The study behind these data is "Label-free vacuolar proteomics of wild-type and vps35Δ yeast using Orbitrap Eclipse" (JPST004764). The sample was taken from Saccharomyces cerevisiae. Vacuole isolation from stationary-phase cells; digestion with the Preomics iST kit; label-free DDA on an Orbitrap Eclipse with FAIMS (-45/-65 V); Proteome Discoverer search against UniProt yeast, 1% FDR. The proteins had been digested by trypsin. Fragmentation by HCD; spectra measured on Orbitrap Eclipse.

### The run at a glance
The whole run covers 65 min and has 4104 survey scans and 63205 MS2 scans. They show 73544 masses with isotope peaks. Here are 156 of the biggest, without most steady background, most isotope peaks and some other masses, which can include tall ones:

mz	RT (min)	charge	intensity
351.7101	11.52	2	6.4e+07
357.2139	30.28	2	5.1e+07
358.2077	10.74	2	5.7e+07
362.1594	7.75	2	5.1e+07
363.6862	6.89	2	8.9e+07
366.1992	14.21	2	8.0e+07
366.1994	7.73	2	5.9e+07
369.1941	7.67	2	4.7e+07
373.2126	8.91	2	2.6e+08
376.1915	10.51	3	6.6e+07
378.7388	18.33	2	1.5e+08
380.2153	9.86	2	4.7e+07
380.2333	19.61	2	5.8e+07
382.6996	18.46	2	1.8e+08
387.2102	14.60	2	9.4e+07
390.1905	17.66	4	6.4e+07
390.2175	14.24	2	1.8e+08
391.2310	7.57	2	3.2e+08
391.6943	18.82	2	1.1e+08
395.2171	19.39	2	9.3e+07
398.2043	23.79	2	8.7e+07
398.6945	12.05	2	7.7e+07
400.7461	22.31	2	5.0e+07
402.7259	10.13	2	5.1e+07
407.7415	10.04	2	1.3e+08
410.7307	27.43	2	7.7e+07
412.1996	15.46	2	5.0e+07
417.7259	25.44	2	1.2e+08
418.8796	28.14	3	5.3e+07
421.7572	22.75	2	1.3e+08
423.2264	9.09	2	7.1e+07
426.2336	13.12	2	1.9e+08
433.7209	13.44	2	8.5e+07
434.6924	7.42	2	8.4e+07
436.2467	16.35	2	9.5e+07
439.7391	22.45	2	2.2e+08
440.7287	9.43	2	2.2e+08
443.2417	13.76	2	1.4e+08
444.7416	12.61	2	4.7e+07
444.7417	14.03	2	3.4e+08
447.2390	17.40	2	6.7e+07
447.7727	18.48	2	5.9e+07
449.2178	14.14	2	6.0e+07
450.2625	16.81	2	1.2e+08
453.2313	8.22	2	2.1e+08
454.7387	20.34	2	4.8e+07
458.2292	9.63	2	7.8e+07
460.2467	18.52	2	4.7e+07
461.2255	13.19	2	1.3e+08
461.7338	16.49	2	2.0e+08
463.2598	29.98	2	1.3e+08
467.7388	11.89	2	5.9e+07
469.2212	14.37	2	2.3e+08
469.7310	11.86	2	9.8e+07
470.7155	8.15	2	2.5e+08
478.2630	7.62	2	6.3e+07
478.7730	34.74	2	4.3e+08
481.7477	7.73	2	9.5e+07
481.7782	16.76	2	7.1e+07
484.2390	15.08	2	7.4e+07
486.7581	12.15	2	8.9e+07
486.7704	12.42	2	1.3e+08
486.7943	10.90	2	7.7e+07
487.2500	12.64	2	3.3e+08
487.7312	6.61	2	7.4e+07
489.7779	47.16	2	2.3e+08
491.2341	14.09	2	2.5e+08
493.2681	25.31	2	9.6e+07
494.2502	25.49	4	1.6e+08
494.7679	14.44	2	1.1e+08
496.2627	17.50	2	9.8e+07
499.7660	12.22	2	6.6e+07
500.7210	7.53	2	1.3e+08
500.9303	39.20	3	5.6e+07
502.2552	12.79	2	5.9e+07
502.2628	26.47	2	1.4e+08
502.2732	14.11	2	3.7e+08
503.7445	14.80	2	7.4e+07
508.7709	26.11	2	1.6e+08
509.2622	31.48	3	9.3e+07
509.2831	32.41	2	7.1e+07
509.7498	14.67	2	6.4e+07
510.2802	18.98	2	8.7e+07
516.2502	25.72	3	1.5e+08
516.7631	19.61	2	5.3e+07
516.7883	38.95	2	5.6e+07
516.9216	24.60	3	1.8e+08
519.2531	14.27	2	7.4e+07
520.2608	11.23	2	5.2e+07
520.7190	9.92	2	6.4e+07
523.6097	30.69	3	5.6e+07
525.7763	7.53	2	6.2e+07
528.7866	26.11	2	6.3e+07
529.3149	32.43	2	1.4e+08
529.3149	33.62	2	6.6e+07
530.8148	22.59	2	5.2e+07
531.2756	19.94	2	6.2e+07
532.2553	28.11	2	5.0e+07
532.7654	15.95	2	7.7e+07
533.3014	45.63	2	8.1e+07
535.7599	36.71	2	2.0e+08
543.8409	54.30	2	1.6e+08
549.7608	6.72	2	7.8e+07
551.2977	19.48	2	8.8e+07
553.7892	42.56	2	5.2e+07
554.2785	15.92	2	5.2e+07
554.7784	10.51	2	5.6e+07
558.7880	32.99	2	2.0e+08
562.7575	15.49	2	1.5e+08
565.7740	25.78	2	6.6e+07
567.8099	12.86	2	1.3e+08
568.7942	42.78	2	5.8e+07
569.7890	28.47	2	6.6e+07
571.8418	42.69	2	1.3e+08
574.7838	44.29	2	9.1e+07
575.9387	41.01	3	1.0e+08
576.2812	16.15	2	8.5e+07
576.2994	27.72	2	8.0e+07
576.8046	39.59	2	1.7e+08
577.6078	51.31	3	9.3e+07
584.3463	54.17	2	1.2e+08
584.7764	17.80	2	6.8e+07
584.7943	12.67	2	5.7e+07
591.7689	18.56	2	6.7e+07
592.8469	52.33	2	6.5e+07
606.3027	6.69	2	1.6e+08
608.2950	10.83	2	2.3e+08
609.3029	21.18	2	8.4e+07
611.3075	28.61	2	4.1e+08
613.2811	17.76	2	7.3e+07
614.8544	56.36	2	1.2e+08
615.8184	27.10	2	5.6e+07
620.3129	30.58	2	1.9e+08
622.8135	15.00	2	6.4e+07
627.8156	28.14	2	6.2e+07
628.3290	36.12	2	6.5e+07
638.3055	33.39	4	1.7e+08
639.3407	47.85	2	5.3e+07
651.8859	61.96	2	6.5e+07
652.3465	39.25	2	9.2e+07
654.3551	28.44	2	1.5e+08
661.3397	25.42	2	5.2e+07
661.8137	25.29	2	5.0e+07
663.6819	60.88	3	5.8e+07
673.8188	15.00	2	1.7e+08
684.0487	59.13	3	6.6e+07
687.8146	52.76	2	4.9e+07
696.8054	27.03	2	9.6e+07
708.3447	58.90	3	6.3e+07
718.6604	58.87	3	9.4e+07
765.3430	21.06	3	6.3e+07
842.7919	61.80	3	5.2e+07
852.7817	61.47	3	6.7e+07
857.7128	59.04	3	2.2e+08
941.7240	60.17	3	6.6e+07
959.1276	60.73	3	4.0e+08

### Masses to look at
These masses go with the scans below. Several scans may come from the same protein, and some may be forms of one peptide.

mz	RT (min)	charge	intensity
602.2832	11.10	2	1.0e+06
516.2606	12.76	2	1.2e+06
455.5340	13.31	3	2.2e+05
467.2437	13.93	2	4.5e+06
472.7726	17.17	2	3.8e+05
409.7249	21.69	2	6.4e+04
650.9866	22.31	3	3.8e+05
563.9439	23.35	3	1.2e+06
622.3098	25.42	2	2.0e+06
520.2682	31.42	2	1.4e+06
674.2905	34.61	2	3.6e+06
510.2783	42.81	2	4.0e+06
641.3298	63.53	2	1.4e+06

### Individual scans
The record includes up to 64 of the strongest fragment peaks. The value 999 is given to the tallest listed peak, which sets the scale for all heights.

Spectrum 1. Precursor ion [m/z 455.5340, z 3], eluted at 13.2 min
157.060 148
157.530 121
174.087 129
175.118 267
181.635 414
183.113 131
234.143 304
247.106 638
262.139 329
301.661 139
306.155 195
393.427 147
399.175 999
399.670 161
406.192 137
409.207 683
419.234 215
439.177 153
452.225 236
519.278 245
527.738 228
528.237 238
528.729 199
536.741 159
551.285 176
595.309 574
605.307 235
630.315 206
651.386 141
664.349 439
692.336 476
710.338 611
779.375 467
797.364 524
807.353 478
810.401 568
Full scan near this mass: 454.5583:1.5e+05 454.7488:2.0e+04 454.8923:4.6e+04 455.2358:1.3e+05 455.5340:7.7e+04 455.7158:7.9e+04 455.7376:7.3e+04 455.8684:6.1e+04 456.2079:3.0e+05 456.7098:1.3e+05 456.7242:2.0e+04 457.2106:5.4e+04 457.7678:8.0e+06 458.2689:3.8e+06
Fragment assignments:
y(1): 175.118
y(2): 306.155
y(7)-H2O²⁺: 406.192
y(3): 419.234
y(9)-H2O²⁺: 527.738
y(9)-NH3²⁺: 528.237
y(9)²⁺: 536.741
y(5): 605.307
y(6): 692.336
Top hit: EYENHSGELMR
Est. probability: 99%
Other possibilities: -

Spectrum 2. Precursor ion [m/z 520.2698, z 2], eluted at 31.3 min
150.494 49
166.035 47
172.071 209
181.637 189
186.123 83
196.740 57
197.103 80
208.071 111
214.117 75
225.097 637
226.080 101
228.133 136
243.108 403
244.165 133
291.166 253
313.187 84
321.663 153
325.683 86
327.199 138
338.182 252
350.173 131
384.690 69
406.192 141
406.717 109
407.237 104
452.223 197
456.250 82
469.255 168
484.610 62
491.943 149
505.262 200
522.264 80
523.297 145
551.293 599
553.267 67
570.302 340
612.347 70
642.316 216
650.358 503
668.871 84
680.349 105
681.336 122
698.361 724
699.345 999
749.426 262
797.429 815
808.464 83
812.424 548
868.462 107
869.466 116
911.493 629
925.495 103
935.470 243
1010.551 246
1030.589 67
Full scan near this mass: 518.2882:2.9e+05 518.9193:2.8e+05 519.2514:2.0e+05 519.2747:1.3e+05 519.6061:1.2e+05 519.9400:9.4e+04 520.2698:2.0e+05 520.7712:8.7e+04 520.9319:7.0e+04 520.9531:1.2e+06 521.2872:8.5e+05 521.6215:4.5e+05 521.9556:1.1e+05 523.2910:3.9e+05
Fragment assignments:
b(2): 172.071
b(3)-H2O: 225.097
b(3)-NH3: 226.080
int. GAV: 228.133
b(3): 243.108
b(5)-H2O: 452.223
y(3): 469.255
b(6)-H2O: 553.267
y(4): 570.302
y(5)-H2O: 680.349
y(5)-NH3: 681.336
y(5): 698.361
y(6): 797.429
y(7): 868.462
y(7) isotope: 869.466
y(8): 925.495
Top hit: NGAVQTFFR
Est. probability: 99%
Other possibilities: -

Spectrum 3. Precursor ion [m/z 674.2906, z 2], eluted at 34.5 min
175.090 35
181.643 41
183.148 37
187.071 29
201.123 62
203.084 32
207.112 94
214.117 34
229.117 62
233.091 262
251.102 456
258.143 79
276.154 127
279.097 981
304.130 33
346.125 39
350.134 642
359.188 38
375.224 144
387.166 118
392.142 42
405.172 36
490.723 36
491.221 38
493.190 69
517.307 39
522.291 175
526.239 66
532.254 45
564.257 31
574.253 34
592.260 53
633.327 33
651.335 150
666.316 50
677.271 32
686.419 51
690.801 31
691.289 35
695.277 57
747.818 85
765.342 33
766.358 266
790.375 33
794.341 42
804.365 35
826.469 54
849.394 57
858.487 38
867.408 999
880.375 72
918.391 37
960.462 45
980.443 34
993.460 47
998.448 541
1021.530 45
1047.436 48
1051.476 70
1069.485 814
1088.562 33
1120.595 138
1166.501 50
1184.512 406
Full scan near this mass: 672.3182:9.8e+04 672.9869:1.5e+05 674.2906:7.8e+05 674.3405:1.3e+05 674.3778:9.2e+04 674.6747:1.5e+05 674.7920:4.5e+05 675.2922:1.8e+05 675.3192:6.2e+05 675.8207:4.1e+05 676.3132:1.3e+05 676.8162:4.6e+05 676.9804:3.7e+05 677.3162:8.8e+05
Fragment assignments:
int. AM-CO: 175.090
int. DA: 187.071
int. VE-CO: 201.123
int. AM: 203.084
int. VE: 229.117
a(2): 251.102
y(2)-H2O: 258.143
y(2): 276.154
b(2): 279.097
int. AMT: 304.130
int. TDE: 346.125
b(3): 350.134
y(3): 375.224
int. DEF: 392.142
y(8)-H2O²⁺: 490.723
y(8)-H2O²⁺ isotope: 491.221
int. TDEF: 493.190
y(4): 522.291
y(9)-H2O²⁺: 526.239
y(5)-H2O: 633.327
y(5): 651.335
y(6): 766.358
y(7)-H2O: 849.394
y(7): 867.408
y(8)-H2O: 980.443
y(8): 998.448
y(9)-H2O: 1051.476
y(9): 1069.485
y(10)-H2O: 1166.501
y(10): 1184.512
Top hit: YDAMTDEFVEK
Est. probability: 99%
Other possibilities: -

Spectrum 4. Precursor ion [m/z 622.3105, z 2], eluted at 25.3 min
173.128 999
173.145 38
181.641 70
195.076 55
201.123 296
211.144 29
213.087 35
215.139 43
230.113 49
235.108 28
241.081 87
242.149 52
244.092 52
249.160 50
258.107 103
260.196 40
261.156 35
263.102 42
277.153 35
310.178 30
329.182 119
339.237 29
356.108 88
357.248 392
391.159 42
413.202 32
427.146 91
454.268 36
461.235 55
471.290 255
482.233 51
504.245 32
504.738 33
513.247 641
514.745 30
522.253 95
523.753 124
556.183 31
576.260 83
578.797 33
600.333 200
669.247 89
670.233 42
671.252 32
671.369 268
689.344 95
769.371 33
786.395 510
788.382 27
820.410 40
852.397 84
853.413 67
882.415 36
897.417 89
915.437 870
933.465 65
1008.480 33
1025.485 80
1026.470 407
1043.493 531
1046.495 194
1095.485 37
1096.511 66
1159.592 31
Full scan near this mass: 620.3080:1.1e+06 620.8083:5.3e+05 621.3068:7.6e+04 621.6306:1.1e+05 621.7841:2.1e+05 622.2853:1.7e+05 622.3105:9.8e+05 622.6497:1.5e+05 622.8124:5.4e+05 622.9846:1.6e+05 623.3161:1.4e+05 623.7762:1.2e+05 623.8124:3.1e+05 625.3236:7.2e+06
Fragment assignments:
a(2): 173.128
b(2): 201.123
int. PL: 211.144
int. QE-CO: 230.113
int. LQ: 242.149
int. EN: 244.092
int. QE: 258.107
y(2): 260.196
b(3): 329.182
y(3)-H2O: 339.237
y(3): 357.248
y(4)-NH3: 454.268
y(4): 471.290
y(9)-H2O²⁺: 513.247
y(9)²⁺: 522.253
y(10)²⁺: 578.797
y(5): 600.333
y(6): 671.369
y(7)-NH3: 769.371
y(7): 786.395
y(8): 915.437
y(9)-H2O: 1025.485
y(9)-NH3: 1026.470
y(9): 1043.493
Top hit: SLQEDAENPLK
Est. probability: 99%
Other possibilities: -

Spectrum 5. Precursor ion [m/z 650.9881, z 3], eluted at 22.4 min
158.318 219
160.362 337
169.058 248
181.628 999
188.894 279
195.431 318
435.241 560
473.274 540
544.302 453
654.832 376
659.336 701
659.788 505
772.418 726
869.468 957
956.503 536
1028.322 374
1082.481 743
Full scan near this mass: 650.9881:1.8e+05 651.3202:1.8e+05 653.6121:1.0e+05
Fragment assignments:
b(2)-NH3: 169.058
y(9)²⁺: 435.241
y(5): 473.274
y(6): 544.302
y(7): 659.336
y(8): 772.418
y(9): 869.468
y(10): 956.503
b(11): 1082.481
Top hit: GQASSHLNAESPLDAPSAAK
Est. probability: 90%
Other possibilities: -

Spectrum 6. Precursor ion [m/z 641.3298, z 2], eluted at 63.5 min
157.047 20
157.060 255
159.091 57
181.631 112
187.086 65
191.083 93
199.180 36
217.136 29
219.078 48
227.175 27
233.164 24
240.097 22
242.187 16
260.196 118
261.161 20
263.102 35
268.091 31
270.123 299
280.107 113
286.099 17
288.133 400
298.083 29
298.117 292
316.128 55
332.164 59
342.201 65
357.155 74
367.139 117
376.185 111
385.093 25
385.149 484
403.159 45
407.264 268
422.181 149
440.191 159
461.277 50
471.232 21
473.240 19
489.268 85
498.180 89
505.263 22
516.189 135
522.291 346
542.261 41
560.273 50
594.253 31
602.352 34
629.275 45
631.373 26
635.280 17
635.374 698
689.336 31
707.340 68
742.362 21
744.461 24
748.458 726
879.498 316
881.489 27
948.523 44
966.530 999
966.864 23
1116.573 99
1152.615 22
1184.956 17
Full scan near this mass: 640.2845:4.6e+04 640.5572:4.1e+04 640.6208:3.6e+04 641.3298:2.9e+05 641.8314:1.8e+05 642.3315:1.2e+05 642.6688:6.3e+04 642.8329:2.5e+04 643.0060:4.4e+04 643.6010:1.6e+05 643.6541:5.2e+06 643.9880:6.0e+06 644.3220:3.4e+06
Fragment assignments:
immonium W: 159.091
int. SM-CO: 191.083
int. LL-CO: 199.180
int. SM: 219.078
int. LL: 227.175
int. FL-CO: 233.164
y(2)-H2O: 242.187
y(2): 260.196
int. FL: 261.161
int. DF: 263.102
a(2): 288.133
b(2)-H2O: 298.117
b(2): 316.128
int. SML: 332.164
int. LLD: 342.201
int. LDF: 376.185
b(3)-H2O: 385.149
b(3): 403.159
y(3): 407.264
int. MLLD: 473.240
int. LLDF: 489.268
y(4)-NH3: 505.263
b(4)-H2O: 516.189
y(4): 522.291
b(5)-H2O: 629.275
y(5): 635.374
b(6)-H2O: 742.362
y(6): 748.458
y(7): 879.498
y(8)-H2O: 948.523
y(8): 966.530
y(9): 1152.615
Top hit: EWSMLLDFLK
Est. probability: 99%
Other possibilities: -

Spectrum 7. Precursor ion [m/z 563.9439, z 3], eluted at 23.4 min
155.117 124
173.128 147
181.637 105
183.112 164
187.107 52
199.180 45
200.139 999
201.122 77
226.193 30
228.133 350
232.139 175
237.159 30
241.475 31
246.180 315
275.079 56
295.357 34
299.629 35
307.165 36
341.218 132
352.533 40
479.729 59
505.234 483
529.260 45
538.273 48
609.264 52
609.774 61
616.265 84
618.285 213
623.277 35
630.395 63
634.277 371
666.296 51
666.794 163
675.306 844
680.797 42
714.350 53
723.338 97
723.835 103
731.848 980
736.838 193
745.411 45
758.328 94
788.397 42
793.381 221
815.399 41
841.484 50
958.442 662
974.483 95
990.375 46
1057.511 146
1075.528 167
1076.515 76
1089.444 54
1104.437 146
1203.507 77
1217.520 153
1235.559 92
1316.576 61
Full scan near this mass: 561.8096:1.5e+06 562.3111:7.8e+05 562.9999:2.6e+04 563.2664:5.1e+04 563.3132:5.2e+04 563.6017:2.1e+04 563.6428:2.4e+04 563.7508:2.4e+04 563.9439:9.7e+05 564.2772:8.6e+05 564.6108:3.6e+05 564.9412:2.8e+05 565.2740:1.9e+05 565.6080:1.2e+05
Fragment assignments:
a(2): 200.139
b(2): 228.133
y(2): 246.180
int. NC[+57.0215]: 275.079
b(3): 341.218
y(9)-H2O²⁺: 529.260
y(9)²⁺: 538.273
y(10)-NH3²⁺: 609.774
y(10)²⁺: 618.285
y(5): 630.395
y(11)-H2O²⁺: 666.296
y(11)-NH3²⁺: 666.794
y(11)²⁺: 675.306
y(12)-NH3²⁺: 723.338
y(12)-NH3²⁺ isotope: 723.835
y(12)²⁺: 731.848
y(6): 745.411
y(13)²⁺: 788.397
y(8): 974.483
y(9)-H2O: 1057.511
y(9): 1075.528
y(10): 1235.559
Top hit: NLINC[+57.0215]TNDDRVEVK
Est. probability: 99%
Other possibilities: -

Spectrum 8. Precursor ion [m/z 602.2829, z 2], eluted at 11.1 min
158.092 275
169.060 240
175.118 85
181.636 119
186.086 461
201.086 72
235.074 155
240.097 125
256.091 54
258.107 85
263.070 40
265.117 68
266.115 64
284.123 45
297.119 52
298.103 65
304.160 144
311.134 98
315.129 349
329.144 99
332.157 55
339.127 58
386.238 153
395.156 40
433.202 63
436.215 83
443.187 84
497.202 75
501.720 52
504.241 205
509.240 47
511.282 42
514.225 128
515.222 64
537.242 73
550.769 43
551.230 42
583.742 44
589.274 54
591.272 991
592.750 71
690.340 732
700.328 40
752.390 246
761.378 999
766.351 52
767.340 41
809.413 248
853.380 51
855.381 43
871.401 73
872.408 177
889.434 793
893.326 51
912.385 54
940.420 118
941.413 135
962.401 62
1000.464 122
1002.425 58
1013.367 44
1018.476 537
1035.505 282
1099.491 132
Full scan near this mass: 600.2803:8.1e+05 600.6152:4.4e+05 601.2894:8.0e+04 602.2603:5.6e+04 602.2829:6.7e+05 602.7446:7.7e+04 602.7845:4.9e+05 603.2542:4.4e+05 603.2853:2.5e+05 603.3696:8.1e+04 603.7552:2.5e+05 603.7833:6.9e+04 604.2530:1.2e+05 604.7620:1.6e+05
Fragment assignments:
a(2): 158.092
b(2)-NH3: 169.060
y(1): 175.118
b(2): 186.086
int. AE: 201.086
int. EQ-H2O: 240.097
int. EQ: 258.107
b(3)-H2O: 297.119
b(3)-NH3: 298.103
y(2): 304.160
int. AEQ-H2O: 311.134
b(3): 315.129
int. AEQ: 329.144
y(3): 433.202
y(8)-H2O²⁺: 436.215
b(4): 443.187
b(5)-NH3: 497.202
y(4): 504.241
b(5): 514.225
y(5): 591.272
y(6): 690.340
b(7): 700.328
y(7): 761.378
y(8)-NH3: 872.408
y(8): 889.434
y(9)-H2O: 1000.464
y(9): 1018.476
Top hit: NAEQAVSAEER
Est. probability: 99%
Other possibilities: -

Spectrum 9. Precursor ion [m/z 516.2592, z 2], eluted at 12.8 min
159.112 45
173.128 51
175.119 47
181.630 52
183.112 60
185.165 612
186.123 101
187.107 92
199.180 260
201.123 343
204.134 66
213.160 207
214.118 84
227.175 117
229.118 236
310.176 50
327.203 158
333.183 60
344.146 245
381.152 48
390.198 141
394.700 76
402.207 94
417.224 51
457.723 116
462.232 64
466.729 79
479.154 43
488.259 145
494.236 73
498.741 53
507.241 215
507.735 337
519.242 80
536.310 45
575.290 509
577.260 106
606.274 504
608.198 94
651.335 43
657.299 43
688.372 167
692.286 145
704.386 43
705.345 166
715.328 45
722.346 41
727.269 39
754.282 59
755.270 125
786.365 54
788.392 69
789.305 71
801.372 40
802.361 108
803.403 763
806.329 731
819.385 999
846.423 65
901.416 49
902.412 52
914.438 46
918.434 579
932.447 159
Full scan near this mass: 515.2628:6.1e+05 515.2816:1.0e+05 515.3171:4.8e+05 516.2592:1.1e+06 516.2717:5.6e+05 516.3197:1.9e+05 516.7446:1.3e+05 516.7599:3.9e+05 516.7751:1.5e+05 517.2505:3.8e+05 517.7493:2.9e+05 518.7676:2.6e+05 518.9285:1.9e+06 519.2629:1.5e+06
Fragment assignments:
y(1): 175.119
a(2): 201.123
b(2): 229.118
b(3): 344.146
y(7)²⁺: 402.207
y(3): 417.224
y(4): 488.259
y(5): 575.290
y(6): 688.372
y(7): 803.403
y(8): 918.434
Top hit: IDDLSANQR
Est. probability: 99%
Other possibilities: -
Looks chimeric with: LLNDDEASR [z=2] - b(2) 227.175, y(4) 462.232, y(5) 577.260, y(6) 692.286, y(7) 806.329

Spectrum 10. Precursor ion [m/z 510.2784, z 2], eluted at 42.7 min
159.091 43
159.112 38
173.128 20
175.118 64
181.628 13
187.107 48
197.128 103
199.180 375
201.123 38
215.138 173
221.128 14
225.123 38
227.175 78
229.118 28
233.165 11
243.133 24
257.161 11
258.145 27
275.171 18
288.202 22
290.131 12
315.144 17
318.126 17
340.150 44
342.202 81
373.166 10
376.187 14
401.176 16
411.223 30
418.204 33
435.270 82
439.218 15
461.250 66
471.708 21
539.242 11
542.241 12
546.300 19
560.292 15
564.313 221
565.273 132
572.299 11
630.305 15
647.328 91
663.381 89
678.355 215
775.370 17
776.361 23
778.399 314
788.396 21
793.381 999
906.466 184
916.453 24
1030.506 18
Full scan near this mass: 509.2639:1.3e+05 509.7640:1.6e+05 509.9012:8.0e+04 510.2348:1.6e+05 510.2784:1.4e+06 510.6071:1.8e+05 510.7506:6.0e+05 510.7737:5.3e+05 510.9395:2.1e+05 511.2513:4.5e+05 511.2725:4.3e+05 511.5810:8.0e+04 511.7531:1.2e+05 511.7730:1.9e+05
Fragment assignments:
y(1): 175.118
a(2): 199.180
int. ID-CO: 201.123
b(2): 227.175
int. ID: 229.118
b(3): 342.202
int. DLF: 376.187
y(3)-NH3: 401.176
y(3): 418.204
y(4): 565.273
y(5): 678.355
y(6)-H2O: 775.370
y(6)-NH3: 776.361
y(6): 793.381
y(7): 906.466
Top hit: IIDLFNER
Est. probability: 99%
Other possibilities: -

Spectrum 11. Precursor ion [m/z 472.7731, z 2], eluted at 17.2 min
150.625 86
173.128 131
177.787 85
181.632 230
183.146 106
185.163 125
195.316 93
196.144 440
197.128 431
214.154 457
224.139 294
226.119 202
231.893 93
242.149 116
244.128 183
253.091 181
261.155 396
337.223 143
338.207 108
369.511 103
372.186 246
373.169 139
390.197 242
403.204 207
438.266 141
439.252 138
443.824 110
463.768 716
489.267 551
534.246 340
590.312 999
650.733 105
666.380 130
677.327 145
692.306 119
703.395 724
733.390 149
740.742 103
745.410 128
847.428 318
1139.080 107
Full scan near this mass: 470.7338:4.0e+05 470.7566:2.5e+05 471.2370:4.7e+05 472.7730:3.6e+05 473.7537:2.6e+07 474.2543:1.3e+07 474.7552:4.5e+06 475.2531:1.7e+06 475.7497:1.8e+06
Fragment assignments:
a(2): 214.154
b(2)-H2O: 224.139
b(2): 242.149
y(2)-NH3: 244.128
y(2): 261.155
b(3)-H2O: 337.223
b(3)-NH3: 338.207
y(3)-H2O: 372.186
y(3)-NH3: 373.169
y(3): 390.197
b(4)-H2O: 438.266
b(4)-NH3: 439.252
parent-H2O²⁺: 463.768
y(4): 489.267
y(5): 590.312
b(6)-H2O: 666.380
y(6): 703.395
Top hit: QILTVENK
Est. probability: 99%
Other possibilities: -

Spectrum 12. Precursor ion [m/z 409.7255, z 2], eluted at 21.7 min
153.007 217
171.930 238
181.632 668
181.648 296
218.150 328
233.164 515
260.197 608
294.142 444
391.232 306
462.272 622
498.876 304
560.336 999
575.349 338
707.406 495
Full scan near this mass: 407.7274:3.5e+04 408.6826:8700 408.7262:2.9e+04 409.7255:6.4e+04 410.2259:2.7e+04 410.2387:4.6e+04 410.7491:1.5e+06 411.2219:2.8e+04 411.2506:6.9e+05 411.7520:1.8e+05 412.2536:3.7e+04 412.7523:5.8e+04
Fragment assignments:
y(2): 260.197
y(3): 391.232
y(4): 462.272
y(5): 575.349
Top hit: ENIAMLK
Est. probability: 90%
Other possibilities: -

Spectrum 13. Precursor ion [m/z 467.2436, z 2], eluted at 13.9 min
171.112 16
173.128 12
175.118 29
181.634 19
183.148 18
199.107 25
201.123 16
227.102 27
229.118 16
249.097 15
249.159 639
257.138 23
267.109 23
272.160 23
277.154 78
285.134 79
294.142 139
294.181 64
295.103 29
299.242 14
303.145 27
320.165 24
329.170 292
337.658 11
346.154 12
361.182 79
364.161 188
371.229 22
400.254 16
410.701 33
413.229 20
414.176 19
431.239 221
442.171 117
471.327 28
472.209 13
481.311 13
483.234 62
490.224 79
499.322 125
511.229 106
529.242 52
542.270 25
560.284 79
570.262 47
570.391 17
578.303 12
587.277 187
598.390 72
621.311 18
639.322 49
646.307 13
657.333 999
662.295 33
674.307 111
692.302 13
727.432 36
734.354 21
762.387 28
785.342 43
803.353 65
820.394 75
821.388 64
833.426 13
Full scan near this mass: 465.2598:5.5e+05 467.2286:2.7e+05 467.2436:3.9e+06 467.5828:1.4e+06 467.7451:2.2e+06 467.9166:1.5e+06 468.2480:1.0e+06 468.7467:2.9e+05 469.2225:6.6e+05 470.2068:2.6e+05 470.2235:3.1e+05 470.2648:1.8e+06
Fragment assignments:
int. PE-CO: 199.107
int. PE: 227.102
int. EH-H2O: 249.097
a(2): 249.159
int. HF-CO: 257.138
int. EH: 267.109
b(2): 277.154
int. HF: 285.134
y(2): 294.181
y(5)-H2O²⁺: 320.165
y(5)²⁺: 329.170
int. PEH: 364.161
y(6)²⁺: 410.701
y(3)-H2O: 413.229
int. EHF: 414.176
y(3): 431.239
int. PEHF: 511.229
y(4)-H2O: 542.270
y(4): 560.284
y(5)-H2O: 639.322
y(5): 657.333
y(6): 820.394
Top hit: LYPEHFK
Est. probability: 99%
Other possibilities: -

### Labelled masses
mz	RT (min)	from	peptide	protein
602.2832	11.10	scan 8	NAEQAVSAEER	NOC3
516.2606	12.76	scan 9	IDDLSANQR	SMC1
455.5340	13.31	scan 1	EYENHSGELMR	SMC1
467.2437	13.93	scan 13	LYPEHFK	MON2
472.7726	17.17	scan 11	QILTVENK	SMC1
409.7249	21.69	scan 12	ENIAMLK	SMC1
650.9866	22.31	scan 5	GQASSHLNAESPLDAPSAAK	GET2
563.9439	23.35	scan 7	NLINC[+57.0215]TNDDRVEVK	MON2
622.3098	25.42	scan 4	SLQEDAENPLK	MON2
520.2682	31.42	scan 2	NGAVQTFFR	MON2
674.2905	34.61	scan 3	YDAMTDEFVEK	MON2
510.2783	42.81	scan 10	IIDLFNER	MON2
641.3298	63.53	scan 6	EWSMLLDFLK	MON2

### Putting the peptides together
- Scans 1, 9, 11 and 12: 4 peptides of Structural maintenance of chromosomes protein 1 (SMC1, P32908). These scans cover residues 499-507, 517-523, 802-812 and 824-831 of its 1225 residues.
- Scans 2, 3, 4, 6, 7, 10 and 13: 7 peptides of Protein MON2 (MON2, P48563). These scans cover residues 1033-1055, 1105-1111, 1122-1131, 1214-1224, 1387-1397 and 1443-1450 of its 1636 residues.